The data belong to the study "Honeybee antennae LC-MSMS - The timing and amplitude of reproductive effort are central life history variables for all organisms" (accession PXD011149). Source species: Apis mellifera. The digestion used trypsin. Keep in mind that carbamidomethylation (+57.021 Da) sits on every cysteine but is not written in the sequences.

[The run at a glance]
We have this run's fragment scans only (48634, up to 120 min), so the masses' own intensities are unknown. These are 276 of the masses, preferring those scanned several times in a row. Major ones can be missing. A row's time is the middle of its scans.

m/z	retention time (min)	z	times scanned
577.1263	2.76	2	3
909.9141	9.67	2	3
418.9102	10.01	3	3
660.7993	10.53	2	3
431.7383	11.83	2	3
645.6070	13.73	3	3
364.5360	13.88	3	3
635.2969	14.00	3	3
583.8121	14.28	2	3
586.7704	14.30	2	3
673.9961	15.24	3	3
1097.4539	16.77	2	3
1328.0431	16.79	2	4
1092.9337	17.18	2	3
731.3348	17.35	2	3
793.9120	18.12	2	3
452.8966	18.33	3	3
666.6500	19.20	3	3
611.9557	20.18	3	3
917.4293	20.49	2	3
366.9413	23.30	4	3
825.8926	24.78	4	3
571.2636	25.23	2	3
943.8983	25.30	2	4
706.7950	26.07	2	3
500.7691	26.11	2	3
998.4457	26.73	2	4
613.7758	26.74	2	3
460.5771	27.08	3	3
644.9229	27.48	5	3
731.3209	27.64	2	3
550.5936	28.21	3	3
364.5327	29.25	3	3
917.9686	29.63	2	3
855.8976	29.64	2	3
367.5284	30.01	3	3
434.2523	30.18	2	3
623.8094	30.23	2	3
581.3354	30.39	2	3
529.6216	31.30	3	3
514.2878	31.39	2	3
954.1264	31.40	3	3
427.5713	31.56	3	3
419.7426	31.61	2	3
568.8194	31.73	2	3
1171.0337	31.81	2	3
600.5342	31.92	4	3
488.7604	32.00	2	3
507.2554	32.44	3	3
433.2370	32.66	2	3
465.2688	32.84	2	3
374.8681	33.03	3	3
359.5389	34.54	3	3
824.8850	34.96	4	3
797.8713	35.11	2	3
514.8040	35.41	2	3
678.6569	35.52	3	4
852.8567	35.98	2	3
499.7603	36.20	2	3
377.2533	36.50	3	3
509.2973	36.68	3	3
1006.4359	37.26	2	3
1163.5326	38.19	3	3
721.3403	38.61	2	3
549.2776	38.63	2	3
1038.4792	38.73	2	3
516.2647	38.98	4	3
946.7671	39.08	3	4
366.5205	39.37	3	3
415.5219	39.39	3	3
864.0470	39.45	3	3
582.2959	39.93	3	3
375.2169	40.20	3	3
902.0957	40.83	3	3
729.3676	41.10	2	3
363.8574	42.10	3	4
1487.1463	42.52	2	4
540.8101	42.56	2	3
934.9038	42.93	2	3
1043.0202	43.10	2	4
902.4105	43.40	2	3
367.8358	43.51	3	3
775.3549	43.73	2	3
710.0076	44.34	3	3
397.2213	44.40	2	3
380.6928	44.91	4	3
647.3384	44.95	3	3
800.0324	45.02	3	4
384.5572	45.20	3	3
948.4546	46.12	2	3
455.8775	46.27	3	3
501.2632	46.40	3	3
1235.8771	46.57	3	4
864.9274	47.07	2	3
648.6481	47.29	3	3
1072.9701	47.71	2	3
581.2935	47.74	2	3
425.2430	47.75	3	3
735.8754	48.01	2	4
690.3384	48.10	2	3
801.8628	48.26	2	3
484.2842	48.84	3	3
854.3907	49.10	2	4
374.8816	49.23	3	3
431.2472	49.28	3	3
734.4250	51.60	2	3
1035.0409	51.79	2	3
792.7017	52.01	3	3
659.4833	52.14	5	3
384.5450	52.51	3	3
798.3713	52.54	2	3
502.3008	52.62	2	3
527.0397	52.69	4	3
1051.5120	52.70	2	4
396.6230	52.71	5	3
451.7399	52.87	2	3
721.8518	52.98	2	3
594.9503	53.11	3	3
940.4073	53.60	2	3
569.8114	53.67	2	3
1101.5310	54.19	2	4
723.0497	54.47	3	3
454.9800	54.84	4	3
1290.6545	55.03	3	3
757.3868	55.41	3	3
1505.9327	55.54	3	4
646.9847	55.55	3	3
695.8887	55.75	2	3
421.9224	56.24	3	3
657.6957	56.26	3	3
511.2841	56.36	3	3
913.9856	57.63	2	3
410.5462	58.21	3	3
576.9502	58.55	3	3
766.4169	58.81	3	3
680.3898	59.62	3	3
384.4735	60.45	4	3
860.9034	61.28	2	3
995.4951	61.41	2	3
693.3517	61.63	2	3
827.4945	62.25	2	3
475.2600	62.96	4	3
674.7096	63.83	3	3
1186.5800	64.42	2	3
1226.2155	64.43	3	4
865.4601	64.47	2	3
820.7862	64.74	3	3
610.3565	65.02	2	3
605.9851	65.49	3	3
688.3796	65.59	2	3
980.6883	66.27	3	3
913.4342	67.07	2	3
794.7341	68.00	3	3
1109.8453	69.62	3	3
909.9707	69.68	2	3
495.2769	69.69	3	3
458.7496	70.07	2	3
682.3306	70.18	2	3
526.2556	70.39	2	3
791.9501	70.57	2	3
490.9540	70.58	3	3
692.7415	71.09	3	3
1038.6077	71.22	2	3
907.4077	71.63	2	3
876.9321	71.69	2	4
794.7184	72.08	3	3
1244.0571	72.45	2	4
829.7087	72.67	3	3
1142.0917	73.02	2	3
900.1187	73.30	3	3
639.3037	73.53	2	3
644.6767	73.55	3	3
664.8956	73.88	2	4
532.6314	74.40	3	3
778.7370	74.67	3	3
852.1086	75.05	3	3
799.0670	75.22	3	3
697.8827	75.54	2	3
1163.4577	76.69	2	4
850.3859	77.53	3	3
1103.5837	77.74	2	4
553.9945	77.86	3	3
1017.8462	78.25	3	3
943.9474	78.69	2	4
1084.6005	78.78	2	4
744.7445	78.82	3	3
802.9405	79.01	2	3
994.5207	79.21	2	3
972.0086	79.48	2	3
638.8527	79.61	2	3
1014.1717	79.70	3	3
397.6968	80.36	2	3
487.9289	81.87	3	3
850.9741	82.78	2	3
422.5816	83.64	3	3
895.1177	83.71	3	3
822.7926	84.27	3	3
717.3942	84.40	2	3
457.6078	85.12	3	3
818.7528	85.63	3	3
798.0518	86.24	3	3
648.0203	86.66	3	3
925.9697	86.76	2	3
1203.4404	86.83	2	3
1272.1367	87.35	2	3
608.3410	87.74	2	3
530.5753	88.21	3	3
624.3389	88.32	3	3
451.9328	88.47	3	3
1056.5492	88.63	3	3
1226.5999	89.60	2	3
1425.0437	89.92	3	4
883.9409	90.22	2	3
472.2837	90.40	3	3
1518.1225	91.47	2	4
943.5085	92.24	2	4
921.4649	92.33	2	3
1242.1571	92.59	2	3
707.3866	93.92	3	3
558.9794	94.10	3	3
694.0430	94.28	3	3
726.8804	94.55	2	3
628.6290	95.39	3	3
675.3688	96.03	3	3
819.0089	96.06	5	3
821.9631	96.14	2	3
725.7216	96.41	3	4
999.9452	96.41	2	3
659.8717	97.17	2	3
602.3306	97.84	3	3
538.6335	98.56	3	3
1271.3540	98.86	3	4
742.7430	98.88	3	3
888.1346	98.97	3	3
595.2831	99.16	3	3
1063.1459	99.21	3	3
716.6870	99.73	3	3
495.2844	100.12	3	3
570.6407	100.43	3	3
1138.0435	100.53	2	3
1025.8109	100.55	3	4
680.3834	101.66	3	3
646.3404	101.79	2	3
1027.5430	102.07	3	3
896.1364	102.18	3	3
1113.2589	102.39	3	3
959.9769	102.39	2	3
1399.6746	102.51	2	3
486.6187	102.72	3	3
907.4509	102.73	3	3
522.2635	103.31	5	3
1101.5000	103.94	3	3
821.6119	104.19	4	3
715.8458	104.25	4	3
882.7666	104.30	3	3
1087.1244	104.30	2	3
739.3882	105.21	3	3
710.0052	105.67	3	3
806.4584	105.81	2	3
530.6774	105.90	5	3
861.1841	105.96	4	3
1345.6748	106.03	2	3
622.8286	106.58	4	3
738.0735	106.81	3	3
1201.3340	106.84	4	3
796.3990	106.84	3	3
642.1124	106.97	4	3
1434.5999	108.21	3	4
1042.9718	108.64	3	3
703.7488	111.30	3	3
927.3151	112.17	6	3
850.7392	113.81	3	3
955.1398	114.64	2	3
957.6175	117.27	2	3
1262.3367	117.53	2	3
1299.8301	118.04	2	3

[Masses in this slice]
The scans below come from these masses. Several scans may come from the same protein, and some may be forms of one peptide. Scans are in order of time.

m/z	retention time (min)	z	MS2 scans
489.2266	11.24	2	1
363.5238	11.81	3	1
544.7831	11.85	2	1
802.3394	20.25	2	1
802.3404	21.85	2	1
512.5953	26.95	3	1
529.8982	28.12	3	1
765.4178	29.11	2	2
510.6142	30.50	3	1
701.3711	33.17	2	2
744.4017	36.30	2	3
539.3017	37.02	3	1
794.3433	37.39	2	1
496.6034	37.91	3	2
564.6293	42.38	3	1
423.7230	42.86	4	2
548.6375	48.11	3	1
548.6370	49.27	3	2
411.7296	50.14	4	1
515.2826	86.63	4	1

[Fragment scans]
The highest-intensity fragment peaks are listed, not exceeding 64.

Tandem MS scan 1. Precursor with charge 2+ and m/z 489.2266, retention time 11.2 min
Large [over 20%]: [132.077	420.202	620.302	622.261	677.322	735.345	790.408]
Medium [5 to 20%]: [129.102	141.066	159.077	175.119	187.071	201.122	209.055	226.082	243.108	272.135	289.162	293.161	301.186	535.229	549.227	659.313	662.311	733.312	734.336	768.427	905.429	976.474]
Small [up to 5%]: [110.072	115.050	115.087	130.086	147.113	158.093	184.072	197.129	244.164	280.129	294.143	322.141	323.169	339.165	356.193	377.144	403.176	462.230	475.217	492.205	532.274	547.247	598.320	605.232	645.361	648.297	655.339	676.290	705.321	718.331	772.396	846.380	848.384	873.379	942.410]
Annotated peaks: 175.119 y(1) | 289.162 y(2) | 420.202 y(3) | 535.229 y(4) | 622.261 y(5) | 735.345 y(6) | 243.108 b(2) | 356.193 b(3) | 158.093 y(1)-NH3 | 272.135 y(2)-NH3 | 403.176 y(3)-NH3 | 605.232 y(5)-NH3 | 846.380 y(7)-NH3 | 226.082 b(2)-NH3 | 339.165 b(3)-NH3
Possible identities:
1) NQLSDMNR	high, 99%
From: Paramyosin (LOC409787, A0A7M7L7D3)

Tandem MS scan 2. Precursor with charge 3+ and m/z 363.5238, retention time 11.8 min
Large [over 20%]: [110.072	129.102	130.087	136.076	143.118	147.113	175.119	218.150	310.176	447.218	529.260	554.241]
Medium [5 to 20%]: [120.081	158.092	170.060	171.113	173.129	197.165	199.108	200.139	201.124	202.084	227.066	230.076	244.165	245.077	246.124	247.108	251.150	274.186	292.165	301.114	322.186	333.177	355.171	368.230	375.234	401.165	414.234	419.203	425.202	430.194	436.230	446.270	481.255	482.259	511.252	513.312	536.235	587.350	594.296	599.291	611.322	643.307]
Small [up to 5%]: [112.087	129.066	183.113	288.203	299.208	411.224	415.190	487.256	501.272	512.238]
Annotated peaks: 147.113 y(1) | 218.150 y(2) | 333.177 y(3) | 447.218 y(4) | 299.208 b(3) | 414.234 b(4) | 529.260 b(5) | 129.102 y(1)-H2O | 130.087 y(1)-NH3 | 200.139 y(2)-H2O | 201.124 y(2)-NH3 | 430.194 y(4)-NH3 | 415.190 y(8)-H2O^2+ | 199.108 b(4)-NH3^2+ | 511.252 b(5)-H2O | 512.238 b(5)-NH3 | 301.114 internal NDA | 401.165 internal LGDD
Possible identities:
1) KLGDDLNDAK	high, 99%
From: Paramyosin (LOC409787, A0A7M7L7D3)

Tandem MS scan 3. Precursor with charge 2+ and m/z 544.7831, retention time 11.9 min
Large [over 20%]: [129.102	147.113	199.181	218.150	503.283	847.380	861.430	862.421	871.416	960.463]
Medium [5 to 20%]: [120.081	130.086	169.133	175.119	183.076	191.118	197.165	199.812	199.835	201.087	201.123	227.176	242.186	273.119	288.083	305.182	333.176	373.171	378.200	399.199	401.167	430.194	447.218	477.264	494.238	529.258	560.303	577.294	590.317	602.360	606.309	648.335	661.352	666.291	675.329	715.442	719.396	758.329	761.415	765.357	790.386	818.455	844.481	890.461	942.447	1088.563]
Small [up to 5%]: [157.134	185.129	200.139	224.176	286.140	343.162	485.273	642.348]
The same neutral mass as scan 2, in a different charge state and at about the same time. Recurring here: that scan's b(5), y(1), y(2), y(3) and y(4).
Annotated peaks: 147.113 y(1) | 218.150 y(2) | 333.176 y(3) | 447.218 y(4) | 560.303 y(5) | 675.329 y(6) | 847.380 y(8) | 960.463 y(9) | 242.186 b(2) | 529.258 b(5) | 642.348 b(6) | 871.416 b(8) | 942.447 b(9) | 129.102 y(1)-H2O | 130.086 y(1)-NH3 | 200.139 y(2)-H2O | 201.123 y(2)-NH3 | 430.194 y(4)-NH3 | 224.176 b(2)-H2O | 1088.563 p | 286.140 internal LGD | 288.083 internal GDD | 343.162 internal DLN | 401.167 internal LGDD
Possible identities:
1) KLGDDLNDAK	high, 99%
From: Paramyosin (LOC409787, A0A7M7L7D3)
Apparently also in the isolation window: LIAEASPTSAK [z=2] - 227.176 b(2) | 305.182 y(3) | 503.283 y(5) | 590.317 y(6) | 661.352 y(7) | 861.430 y(9)

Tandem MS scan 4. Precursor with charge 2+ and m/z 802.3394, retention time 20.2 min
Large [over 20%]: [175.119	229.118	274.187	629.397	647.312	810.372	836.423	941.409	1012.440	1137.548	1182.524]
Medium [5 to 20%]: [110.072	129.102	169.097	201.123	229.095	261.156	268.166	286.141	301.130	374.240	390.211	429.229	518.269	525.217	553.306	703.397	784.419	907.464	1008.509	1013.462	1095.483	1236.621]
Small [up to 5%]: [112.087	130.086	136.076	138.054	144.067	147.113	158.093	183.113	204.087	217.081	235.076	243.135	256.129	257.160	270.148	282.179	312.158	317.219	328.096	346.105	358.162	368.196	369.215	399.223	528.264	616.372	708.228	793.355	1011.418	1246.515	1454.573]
Annotated peaks: 175.119 y(1) | 390.211 y(3) | 518.269 y(4) | 647.312 y(5) | 810.372 y(6) | 941.409 y(7) | 1012.440 y(8) | 1246.515 y(10) | 229.118 b(2) | 358.162 b(3) | 158.093 y(1)-NH3 | 793.355 y(6)-NH3 | 1095.483 y(9)-CH4SO | 1182.524 y(10)-CH4SO | 201.123 a(2) | 112.087 R-NH3 immonium | 136.076 Y immonium
Possible identities:
1) LDESM(ox)AMYEQSQR	high, 99%
From: Paramyosin (LOC409787, A0A7M7L7D3)
Apparently also in the isolation window: VTPAVETAPGEPPSPR [z=2] - 369.215 b(4) | 553.306 y(5) | 836.423 y(8) | 907.464 y(9) | 1008.509 y(10) | 1137.548 y(11) | 1236.621 y(12)

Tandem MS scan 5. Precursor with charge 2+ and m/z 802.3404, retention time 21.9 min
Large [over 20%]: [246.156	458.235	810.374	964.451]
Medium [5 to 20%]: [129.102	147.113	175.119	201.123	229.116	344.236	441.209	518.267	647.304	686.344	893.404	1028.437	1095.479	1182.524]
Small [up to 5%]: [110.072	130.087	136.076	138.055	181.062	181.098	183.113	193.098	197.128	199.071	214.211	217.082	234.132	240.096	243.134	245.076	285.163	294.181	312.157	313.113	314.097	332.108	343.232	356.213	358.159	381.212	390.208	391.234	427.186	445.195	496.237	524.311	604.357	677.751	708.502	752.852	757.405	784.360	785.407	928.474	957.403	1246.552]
The same precursor as scan 4, but 2 min later. A modification may sit on another residue here, which would move the fragments between the two sites. Shared peaks include that scan's b(2), b(3), y(1), y(3), y(4), y(5) and y(6).
Annotated peaks: 175.119 y(1) | 390.208 y(3) | 518.267 y(4) | 647.304 y(5) | 810.374 y(6) | 957.403 y(7) | 1028.437 y(8) | 229.116 b(2) | 358.159 b(3) | 445.195 b(4) | 893.404 y(7)-CH4SO | 1095.479 y(9)-CH4SO | 427.186 b(4)-H2O | 201.123 a(2) | 314.097 internal DES-H2O | 332.108 internal DES | 136.076 Y immonium
Possible identities:
1) LDESMAM(ox)YEQSQR	high, 99%
From: Paramyosin (LOC409787, A0A7M7L7D3)

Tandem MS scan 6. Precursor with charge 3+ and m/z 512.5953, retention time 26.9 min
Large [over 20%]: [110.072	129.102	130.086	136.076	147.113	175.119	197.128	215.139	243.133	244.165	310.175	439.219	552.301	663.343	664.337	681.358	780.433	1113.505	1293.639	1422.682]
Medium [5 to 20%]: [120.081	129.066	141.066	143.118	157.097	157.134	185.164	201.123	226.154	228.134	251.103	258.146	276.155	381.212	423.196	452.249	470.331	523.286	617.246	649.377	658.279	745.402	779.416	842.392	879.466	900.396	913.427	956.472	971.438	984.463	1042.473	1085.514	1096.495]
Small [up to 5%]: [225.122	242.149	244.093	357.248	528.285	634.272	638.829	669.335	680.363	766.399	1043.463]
Annotated peaks: 147.113 y(1) | 310.175 y(2) | 381.212 y(3) | 452.249 y(4) | 523.286 y(5) | 1293.639 y(11) | 1422.682 y(12) | 243.133 b(2) | 900.396 b(7) | 129.102 y(1)-H2O | 130.086 y(1)-NH3 | 439.219 y(8)-NH3^2+ | 225.122 b(2)-H2O | 215.139 a(2) | 136.076 Y immonium
Possible identities:
1) LENEREELAAAYK	high, 99%
From: Paramyosin (LOC409787, A0A7M7L7D3)

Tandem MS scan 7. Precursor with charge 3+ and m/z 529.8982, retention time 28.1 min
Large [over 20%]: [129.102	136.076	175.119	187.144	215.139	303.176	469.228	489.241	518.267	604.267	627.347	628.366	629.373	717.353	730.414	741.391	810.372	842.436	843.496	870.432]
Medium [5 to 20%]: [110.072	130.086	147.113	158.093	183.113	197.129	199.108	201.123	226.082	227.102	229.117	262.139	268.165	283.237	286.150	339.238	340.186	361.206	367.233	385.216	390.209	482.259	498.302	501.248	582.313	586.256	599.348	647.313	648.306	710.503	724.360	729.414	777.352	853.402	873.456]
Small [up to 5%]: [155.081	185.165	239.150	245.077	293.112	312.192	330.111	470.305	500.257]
Relative to scan 4, the neutral mass is about 15.99 Da lighter. Recurring here: that scan's b(2), y(1), y(3), y(4), y(5) and y(6).
Annotated peaks: 175.119 y(1) | 303.176 y(2) | 390.209 y(3) | 518.267 y(4) | 647.313 y(5) | 810.372 y(6) | 229.117 b(2) | 158.093 y(1)-NH3 | 286.150 y(2)-NH3 | 500.257 y(4)-H2O | 201.123 a(2) | 136.076 Y immonium
Possible identities:
1) LDESMAMYEQSQR	high, 99%
From: Paramyosin (LOC409787, A0A7M7L7D3)

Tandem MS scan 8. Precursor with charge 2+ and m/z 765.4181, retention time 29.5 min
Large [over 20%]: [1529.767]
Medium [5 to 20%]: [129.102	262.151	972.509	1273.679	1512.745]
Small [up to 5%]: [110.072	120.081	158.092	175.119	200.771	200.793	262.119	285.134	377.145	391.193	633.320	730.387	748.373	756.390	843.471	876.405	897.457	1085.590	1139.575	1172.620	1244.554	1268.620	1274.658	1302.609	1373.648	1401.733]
Annotated peaks: 175.119 y(1) | 730.387 y(6) | 843.471 y(7) | 972.509 y(8) | 1085.590 y(9) | 1172.620 y(10) | 1273.679 y(11) | 1401.733 y(12) | 158.092 y(1)-NH3
Possible identities:
1) KQTSIEIEQLNAR	high, 99%
From: Paramyosin (LOC409787, A0A7M7L7D3)
Apparently also in the isolation window: RANALQNELEESR [z=2] - 262.151 y(2) | 391.193 y(3) | 633.320 y(5) | 876.405 y(7) | 897.457 b(8) | 1139.575 b(10) | 1268.620 b(11)

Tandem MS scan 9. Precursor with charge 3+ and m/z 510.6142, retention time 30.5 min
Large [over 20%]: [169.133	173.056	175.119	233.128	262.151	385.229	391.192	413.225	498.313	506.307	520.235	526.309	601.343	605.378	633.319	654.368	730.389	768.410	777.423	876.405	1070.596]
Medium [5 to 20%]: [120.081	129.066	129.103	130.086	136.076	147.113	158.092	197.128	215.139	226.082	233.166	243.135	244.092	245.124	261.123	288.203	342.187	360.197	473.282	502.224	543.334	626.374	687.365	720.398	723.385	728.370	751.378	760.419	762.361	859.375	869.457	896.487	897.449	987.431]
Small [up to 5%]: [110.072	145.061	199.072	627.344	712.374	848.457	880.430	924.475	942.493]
Annotated peaks: 175.119 y(1) | 360.197 y(3) | 473.282 y(4) | 601.343 y(5) | 730.389 y(6) | 687.365 b(6) | 158.092 y(1)-NH3 | 712.374 y(6)-H2O | 120.081 b(2)-H2O^2+
Possible identities:
1) KQTSIEIEQLNAR	high, 99%
From: Paramyosin (LOC409787, A0A7M7L7D3)
Apparently also in the isolation window: RANALQNELEESR [z=3] - 262.151 y(2) | 342.187 b(3) | 391.192 y(3) | 413.225 b(4) | 520.235 y(4) | 526.309 b(5) | 633.319 y(5) | 654.368 b(6) | 762.361 y(6) | 768.410 b(7) | 876.405 y(7) | 897.449 b(8)

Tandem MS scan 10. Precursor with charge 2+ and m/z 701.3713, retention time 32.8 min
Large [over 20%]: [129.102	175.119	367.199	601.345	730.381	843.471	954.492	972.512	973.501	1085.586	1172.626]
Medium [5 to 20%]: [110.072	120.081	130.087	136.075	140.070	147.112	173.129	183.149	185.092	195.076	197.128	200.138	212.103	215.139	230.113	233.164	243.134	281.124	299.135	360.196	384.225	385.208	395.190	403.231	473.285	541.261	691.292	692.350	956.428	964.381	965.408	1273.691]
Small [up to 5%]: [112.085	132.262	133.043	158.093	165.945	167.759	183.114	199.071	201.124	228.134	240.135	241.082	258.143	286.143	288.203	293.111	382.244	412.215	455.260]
Relative to scan 9, this peptide measures about 128.09 Da lighter. Recurring here: that scan's y(1), y(3), y(4), y(5) and y(6).
Annotated peaks: 175.119 y(1) | 360.196 y(3) | 473.285 y(4) | 601.345 y(5) | 730.381 y(6) | 843.471 y(7) | 972.512 y(8) | 1085.586 y(9) | 1172.626 y(10) | 1273.691 y(11) | 230.113 b(2) | 158.093 y(1)-NH3 | 954.492 y(8)-H2O | 212.103 b(2)-H2O | 299.135 b(3)-H2O | 412.215 b(4)-H2O | 541.261 b(5)-H2O | 173.129 internal SI-CO | 183.114 internal SI-H2O | 200.138 internal LN-CO | 201.124 internal SI | 215.139 internal IE-CO | 228.134 internal LN | 243.134 internal IE | 112.085 R-NH3 immonium
Possible identities:
1) QTSIEIEQLNAR	high, 99%
From: Paramyosin (LOC409787, A0A7M7L7D3)

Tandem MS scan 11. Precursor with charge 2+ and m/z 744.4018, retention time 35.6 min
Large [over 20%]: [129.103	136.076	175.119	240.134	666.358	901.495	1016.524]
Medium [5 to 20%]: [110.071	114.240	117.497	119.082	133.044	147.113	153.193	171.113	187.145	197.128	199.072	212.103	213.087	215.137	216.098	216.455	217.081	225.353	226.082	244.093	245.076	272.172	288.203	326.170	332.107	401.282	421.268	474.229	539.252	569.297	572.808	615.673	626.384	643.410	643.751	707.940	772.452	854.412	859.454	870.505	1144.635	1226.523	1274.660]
Annotated peaks: 175.119 y(1) | 288.203 y(2) | 401.282 y(3) | 643.410 y(5) | 772.452 y(6) | 901.495 y(7) | 1016.524 y(8) | 1144.635 y(9) | 572.808 y(9)^2+ | 215.137 b(2) | 626.384 y(5)-NH3 | 197.128 b(2)-H2O | 326.170 b(3)-H2O | 569.297 b(5)-H2O | 187.145 a(2) | 217.081 internal DE-CO | 245.076 internal DE
Possible identities:
1) LTEKDEEIEIIR	high, 99%
From: Paramyosin (LOC409787, A0A7M7L7D3)

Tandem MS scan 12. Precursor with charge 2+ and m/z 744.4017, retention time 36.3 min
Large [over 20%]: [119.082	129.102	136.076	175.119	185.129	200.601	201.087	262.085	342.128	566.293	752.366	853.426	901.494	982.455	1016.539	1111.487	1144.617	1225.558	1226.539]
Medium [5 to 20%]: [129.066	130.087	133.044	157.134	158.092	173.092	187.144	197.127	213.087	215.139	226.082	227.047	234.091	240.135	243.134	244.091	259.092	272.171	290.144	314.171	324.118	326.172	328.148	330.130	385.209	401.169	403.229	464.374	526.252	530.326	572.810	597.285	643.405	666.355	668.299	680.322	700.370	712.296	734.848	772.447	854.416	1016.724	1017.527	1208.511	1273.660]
The same precursor as scan 11. Recurring here: that scan's b(2), y(1), y(5), y(6), y(7), y(8), y(9) and y(9)^2+.
Annotated peaks: 175.119 y(1) | 530.326 y(4) | 643.405 y(5) | 772.447 y(6) | 901.494 y(7) | 1016.539 y(8) | 1144.617 y(9) | 572.810 y(9)^2+ | 1273.660 y(10) | 215.139 b(2) | 158.092 y(1)-NH3 | 197.127 b(2)-H2O | 326.172 b(3)-H2O | 187.144 a(2)
Possible identities:
1) LTEKDEEIEIIR	high, 99%
From: Paramyosin (LOC409787, A0A7M7L7D3)
Apparently also in the isolation window: TCNEETWYIDR [z=2] - 262.085 b(2) | 290.144 y(2) | 403.229 y(3) | 566.293 y(4) | 752.366 y(5) | 982.455 y(7)

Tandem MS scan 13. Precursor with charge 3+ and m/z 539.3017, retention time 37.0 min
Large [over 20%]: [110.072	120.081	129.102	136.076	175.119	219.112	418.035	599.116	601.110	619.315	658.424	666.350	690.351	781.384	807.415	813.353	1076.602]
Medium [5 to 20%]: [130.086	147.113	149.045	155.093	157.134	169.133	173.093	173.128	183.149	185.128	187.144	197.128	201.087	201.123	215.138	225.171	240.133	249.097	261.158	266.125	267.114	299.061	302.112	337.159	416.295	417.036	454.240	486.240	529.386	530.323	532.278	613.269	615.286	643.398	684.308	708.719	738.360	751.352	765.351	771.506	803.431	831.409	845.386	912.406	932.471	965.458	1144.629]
Against scan 11, this peptide measures about 128.09 Da heavier. Shared peaks include that scan's b(2). Moved by the same mass: scan 11's y(2) to 416.295 (y(3) here), y(3) to 529.386 (y(4) here), y(5) to 771.506 (y(6) here), y(8) to 1144.629 (y(9) here).
Annotated peaks: 147.113 y(1) | 416.295 y(3) | 529.386 y(4) | 658.424 y(5) | 771.506 y(6) | 1144.629 y(9) | 215.138 b(2) | 845.386 b(7) | 129.102 y(1)-H2O | 130.086 y(1)-NH3 | 197.128 b(2)-H2O | 187.144 a(2)
Possible identities:
1) LTEKDEEIEIIRK	fairly high, 90%
From: Paramyosin (LOC409787, A0A7M7L7D3)

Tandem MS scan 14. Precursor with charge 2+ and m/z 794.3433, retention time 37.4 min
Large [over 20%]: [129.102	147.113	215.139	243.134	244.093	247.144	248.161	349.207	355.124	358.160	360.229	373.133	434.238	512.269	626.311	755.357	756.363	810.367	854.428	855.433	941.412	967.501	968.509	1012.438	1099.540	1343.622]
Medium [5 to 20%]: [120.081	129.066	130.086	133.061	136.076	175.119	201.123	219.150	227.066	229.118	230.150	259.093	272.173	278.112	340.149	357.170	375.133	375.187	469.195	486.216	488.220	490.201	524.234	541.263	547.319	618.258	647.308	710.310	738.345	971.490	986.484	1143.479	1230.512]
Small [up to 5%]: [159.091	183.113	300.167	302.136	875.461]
Same neutral mass as scan 7, at another charge, but 9 min later. The peaks in common include scan 7's b(2), y(1), y(5) and y(6).
Annotated peaks: 175.119 y(1) | 647.308 y(5) | 810.367 y(6) | 941.412 y(7) | 1012.438 y(8) | 1143.479 y(9) | 1230.512 y(10) | 229.118 b(2) | 358.160 b(3) | 340.149 b(3)-H2O | 201.123 a(2) | 136.076 Y immonium
Possible identities:
1) LDESMAMYEQSQR	fairly high, 90%
From: Paramyosin (LOC409787, A0A7M7L7D3)

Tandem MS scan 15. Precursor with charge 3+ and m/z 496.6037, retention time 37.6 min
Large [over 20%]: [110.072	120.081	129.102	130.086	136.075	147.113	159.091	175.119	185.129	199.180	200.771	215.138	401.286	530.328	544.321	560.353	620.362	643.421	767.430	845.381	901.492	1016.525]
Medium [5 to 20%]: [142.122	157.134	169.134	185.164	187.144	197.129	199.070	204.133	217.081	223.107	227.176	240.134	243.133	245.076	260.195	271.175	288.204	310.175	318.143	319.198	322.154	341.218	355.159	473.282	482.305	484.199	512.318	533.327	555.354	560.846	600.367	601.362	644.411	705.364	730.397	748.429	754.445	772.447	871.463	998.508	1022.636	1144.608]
The same neutral mass as scan 11, at another charge, but 2 min later. Recurring here: scan 11's b(2), y(1), y(2), y(3), y(5), y(6), y(7) and y(8).
Annotated peaks: 175.119 y(1) | 288.204 y(2) | 401.286 y(3) | 530.328 y(4) | 643.421 y(5) | 772.447 y(6) | 901.492 y(7) | 1016.525 y(8) | 1144.608 y(9) | 215.138 b(2) | 845.381 b(7) | 271.175 y(2)-NH3 | 512.318 y(4)-H2O | 754.445 y(6)-H2O | 998.508 y(8)-H2O | 197.129 b(2)-H2O | 187.144 a(2)
Possible identities:
1) LTEKDEEIEIIR	high, 99%
From: Paramyosin (LOC409787, A0A7M7L7D3)
Apparently also in the isolation window: LIFSTITAK [z=2] - 147.113 y(1) | 227.176 b(2) | 319.198 y(3) | 533.327 y(5) | 620.362 y(6) | 767.430 y(7)

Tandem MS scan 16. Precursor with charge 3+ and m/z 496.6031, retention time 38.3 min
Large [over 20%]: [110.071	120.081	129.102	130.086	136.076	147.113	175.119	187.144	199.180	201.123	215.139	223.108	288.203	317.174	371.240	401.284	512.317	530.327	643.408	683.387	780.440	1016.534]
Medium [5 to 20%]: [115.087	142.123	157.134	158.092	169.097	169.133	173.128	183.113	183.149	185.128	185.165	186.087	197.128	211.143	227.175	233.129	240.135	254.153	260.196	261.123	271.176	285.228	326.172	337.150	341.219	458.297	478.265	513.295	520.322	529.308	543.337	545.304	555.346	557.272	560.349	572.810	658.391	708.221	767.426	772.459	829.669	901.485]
The same neutral mass as scan 12, in a different charge state, but 2 min later. Recurring here: that scan's b(2), y(1), y(4), y(5), y(6), y(7), y(8) and y(9)^2+.
Annotated peaks: 175.119 y(1) | 288.203 y(2) | 401.284 y(3) | 530.327 y(4) | 643.408 y(5) | 772.459 y(6) | 901.485 y(7) | 1016.534 y(8) | 572.810 y(9)^2+ | 215.139 b(2) | 158.092 y(1)-NH3 | 271.176 y(2)-NH3 | 512.317 y(4)-H2O | 513.295 y(4)-NH3 | 197.128 b(2)-H2O | 326.172 b(3)-H2O | 187.144 a(2)
Possible identities:
1) LTEKDEEIEIIR	high, 99%
From: Paramyosin (LOC409787, A0A7M7L7D3)

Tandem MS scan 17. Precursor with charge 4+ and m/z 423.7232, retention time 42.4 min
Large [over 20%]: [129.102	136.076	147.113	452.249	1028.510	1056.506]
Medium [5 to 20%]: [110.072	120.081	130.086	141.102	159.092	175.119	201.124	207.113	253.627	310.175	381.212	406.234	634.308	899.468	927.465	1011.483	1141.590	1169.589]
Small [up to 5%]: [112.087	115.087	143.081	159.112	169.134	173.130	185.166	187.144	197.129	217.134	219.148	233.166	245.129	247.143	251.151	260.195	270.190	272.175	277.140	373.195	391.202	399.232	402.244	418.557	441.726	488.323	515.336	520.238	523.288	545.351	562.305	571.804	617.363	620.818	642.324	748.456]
Compared with scan 6, the neutral mass is about 156.10 Da heavier. Recurring here: scan 6's y(1), y(2), y(3), y(4) and y(5). Shifted by that mass: scan 6's b(2) to 399.232 (b(3) here), b(7) to 1056.506 (b(8) here).
Annotated peaks: 147.113 y(1) | 310.175 y(2) | 381.212 y(3) | 452.249 y(4) | 523.288 y(5) | 270.190 b(2) | 399.232 b(3) | 642.324 b(5) | 927.465 b(7) | 1056.506 b(8) | 1169.589 b(9) | 620.818 b(10)^2+ | 129.102 y(1)-H2O | 130.086 y(1)-NH3 | 391.202 b(6)-NH3^2+ | 520.238 b(8)-NH3^2+ | 899.468 a(7) | 1028.510 a(8) | 1141.590 a(9) | 115.087 internal AA-CO | 143.081 internal AA | 112.087 R-NH3 immonium | 136.076 Y immonium
Possible identities:
1) RLENEREELAAAYK	high, 99%
From: Paramyosin (LOC409787, A0A7M7L7D3)

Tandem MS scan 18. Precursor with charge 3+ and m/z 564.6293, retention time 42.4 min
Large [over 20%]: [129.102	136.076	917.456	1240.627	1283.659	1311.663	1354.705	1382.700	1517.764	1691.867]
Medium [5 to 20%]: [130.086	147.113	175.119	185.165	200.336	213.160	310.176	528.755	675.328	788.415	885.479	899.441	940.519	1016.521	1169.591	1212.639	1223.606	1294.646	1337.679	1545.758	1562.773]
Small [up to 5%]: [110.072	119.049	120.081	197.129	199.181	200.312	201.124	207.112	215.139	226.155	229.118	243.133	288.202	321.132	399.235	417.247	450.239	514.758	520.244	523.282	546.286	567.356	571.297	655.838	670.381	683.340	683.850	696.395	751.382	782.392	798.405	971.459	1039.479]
Same neutral mass as scan 17, at another charge and at about the same time. Recurring here: that scan's b(3), b(9), y(1), y(2) and y(5).
Annotated peaks: 147.113 y(1) | 310.176 y(2) | 523.282 y(5) | 399.235 b(3) | 528.755 b(8)^2+ | 1169.591 b(9) | 1240.627 b(10) | 1311.663 b(11) | 1382.700 b(12) | 1545.758 b(13) | 129.102 y(1)-H2O | 130.086 y(1)-NH3 | 1517.764 y(13)-H2O | 1039.479 b(8)-NH3 | 520.244 b(8)-NH3^2+ | 1223.606 b(10)-NH3 | 1294.646 b(11)-NH3 | 683.340 b(12)-NH3^2+ | 1212.639 a(10) | 1354.705 a(12) | 1691.867 p | 215.139 internal LE-CO | 243.133 internal LE | 136.076 Y immonium
Possible identities:
1) RLENEREELAAAYK	high, 99%
From: Paramyosin (LOC409787, A0A7M7L7D3)

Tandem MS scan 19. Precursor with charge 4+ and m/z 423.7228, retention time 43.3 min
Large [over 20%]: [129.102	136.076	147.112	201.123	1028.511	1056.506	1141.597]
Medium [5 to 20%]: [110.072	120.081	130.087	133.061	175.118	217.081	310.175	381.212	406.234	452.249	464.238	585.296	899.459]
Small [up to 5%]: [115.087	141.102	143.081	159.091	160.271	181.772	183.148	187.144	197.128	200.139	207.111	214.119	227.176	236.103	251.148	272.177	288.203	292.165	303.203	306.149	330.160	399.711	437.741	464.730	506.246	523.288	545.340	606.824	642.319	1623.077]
Same precursor as scan 17. Shared peaks include that scan's b(5), b(8), y(1), y(2), y(3), y(4) and y(5).
Annotated peaks: 147.112 y(1) | 310.175 y(2) | 381.212 y(3) | 452.249 y(4) | 523.288 y(5) | 642.319 b(5) | 399.711 b(6)^2+ | 464.238 b(7)^2+ | 1056.506 b(8) | 585.296 b(9)^2+ | 129.102 y(1)-H2O | 130.087 y(1)-NH3 | 292.165 y(2)-H2O | 1028.511 a(8) | 115.087 internal AA-CO | 143.081 internal AA | 214.119 internal AAA | 136.076 Y immonium
Possible identities:
1) RLENEREELAAAYK	high, 99%
From: Paramyosin (LOC409787, A0A7M7L7D3)

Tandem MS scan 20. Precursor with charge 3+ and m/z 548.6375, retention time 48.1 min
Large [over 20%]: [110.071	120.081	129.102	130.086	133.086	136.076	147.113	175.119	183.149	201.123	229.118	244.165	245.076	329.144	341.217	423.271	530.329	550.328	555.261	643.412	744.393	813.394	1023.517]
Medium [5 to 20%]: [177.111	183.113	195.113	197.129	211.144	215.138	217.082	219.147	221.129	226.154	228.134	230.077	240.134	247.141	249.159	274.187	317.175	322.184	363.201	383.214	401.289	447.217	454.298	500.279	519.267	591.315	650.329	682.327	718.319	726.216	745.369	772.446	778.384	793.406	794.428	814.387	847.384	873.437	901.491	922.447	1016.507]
Against scan 15, this peptide measures about 156.10 Da heavier. The peaks in common include that scan's y(1), y(3), y(4), y(5), y(6), y(7) and y(8).
Annotated peaks: 175.119 y(1) | 401.289 y(3) | 530.329 y(4) | 643.412 y(5) | 772.446 y(6) | 901.491 y(7) | 1016.507 y(8) | 744.393 y(12)^2+ | 500.279 b(4) | 363.201 b(6)-H2O^2+
Possible identities:
1) RLTEKDEEIEIIR	high, 99%
From: Paramyosin (LOC409787, A0A7M7L7D3)

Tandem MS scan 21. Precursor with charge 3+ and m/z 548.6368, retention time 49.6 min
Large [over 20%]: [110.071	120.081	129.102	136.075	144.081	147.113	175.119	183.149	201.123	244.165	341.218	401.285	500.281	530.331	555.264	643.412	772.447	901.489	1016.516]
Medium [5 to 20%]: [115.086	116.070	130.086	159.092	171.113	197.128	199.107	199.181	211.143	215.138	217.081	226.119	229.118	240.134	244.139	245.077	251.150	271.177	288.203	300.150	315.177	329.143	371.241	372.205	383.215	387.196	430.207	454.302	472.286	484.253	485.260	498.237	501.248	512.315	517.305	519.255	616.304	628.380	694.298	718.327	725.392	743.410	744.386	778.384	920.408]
Same precursor as scan 20, but 2 min later. The peaks in common include scan 20's b(4), y(1), y(3), y(4), y(5), y(6), y(7) and y(8).
Annotated peaks: 175.119 y(1) | 288.203 y(2) | 401.285 y(3) | 530.331 y(4) | 643.412 y(5) | 772.447 y(6) | 901.489 y(7) | 1016.516 y(8) | 371.241 b(3) | 500.281 b(4) | 628.380 b(5) | 743.410 b(6) | 372.205 b(6)^2+ | 501.248 b(8)^2+ | 271.177 y(2)-NH3 | 512.315 y(4)-H2O | 725.392 b(6)-H2O | 472.286 a(4) | 485.260 internal EIEI
Possible identities:
1) RLTEKDEEIEIIR	high, 99%
From: Paramyosin (LOC409787, A0A7M7L7D3)

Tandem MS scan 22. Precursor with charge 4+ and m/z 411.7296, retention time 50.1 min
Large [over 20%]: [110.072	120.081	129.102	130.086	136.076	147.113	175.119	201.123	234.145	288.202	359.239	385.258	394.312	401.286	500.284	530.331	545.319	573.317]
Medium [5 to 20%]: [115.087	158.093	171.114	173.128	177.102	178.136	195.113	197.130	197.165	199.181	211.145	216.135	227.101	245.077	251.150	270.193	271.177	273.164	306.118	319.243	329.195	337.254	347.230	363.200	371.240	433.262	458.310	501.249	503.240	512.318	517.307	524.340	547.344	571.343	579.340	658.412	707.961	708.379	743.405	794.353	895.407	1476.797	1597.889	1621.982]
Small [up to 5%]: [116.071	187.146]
Same neutral mass as scan 21, in a different charge state and at about the same time. Recurring here: that scan's b(3), b(4), b(6), b(8)^2+, y(1), y(2), y(3) and y(4).
Annotated peaks: 175.119 y(1) | 288.202 y(2) | 401.286 y(3) | 530.331 y(4) | 270.193 b(2) | 371.240 b(3) | 500.284 b(4) | 743.405 b(6) | 501.249 b(8)^2+ | 158.093 y(1)-NH3 | 271.177 y(2)-NH3 | 512.318 y(4)-H2O | 363.200 b(6)-H2O^2+
Possible identities:
1) RLTEKDEEIEIIR	high, 99%
From: Paramyosin (LOC409787, A0A7M7L7D3)

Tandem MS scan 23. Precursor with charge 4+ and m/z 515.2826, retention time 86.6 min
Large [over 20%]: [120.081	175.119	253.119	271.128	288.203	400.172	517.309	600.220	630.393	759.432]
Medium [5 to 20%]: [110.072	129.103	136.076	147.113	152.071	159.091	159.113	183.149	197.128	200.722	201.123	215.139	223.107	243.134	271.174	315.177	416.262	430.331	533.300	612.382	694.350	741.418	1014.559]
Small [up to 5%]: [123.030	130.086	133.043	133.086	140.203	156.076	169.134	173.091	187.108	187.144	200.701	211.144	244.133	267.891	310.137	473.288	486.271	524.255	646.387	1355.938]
Annotated peaks: 175.119 y(1) | 288.203 y(2) | 416.262 y(3) | 517.309 y(4) | 630.393 y(5) | 759.432 y(6) | 243.134 b(2) | 271.174 y(2)-NH3 | 612.382 y(5)-H2O | 741.418 y(6)-H2O | 215.139 a(2) | 201.123 internal LS
Possible identities:
1) IEEQRSQRLSAELTQLR selected as M+1	fairly high, 90%
From: Paramyosin (LOC409787, A0A7M7L7D3)

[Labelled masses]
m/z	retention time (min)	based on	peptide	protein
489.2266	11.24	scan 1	NQLSDMNR	Paramyosin (A0A7M7L7D3)
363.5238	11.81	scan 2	KLGDDLNDAK	Paramyosin (A0A7M7L7D3)
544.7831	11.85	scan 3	KLGDDLNDAK	Paramyosin (A0A7M7L7D3)
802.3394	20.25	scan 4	LDESM(ox)AMYEQSQR	Paramyosin (A0A7M7L7D3)
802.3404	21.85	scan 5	LDESMAM(ox)YEQSQR	Paramyosin (A0A7M7L7D3)
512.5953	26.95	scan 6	LENEREELAAAYK	Paramyosin (A0A7M7L7D3)
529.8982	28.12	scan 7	LDESMAMYEQSQR	Paramyosin (A0A7M7L7D3)
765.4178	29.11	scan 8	KQTSIEIEQLNAR	Paramyosin (A0A7M7L7D3)
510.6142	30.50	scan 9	KQTSIEIEQLNAR	Paramyosin (A0A7M7L7D3)
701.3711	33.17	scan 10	QTSIEIEQLNAR	Paramyosin (A0A7M7L7D3)
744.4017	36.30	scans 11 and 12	LTEKDEEIEIIR	Paramyosin (A0A7M7L7D3)
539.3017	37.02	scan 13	LTEKDEEIEIIRK	Paramyosin (A0A7M7L7D3)
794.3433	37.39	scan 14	LDESMAMYEQSQR	Paramyosin (A0A7M7L7D3)
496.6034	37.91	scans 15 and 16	LTEKDEEIEIIR	Paramyosin (A0A7M7L7D3)
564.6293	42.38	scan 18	RLENEREELAAAYK	Paramyosin (A0A7M7L7D3)
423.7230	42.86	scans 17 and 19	RLENEREELAAAYK	Paramyosin (A0A7M7L7D3)
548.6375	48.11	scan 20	RLTEKDEEIEIIR	Paramyosin (A0A7M7L7D3)
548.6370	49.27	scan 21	RLTEKDEEIEIIR	Paramyosin (A0A7M7L7D3)
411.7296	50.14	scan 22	RLTEKDEEIEIIR	Paramyosin (A0A7M7L7D3)
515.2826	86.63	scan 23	IEEQRSQRLSAELTQLR selected as M+1	Paramyosin (A0A7M7L7D3)

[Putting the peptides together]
- Scans 1, 2, 3, 4, 5, 6, 7, 8, 9, 10, 11, 12, 13, 14, 15, 16, 17, 18, 19, 20, 21, 22 and 23: 11 peptides of Paramyosin (LOC409787, A0A7M7L7D3). These scans cover residues 386-398, 430-447, 458-471, 479-495 and 501-526 of its 938 residues.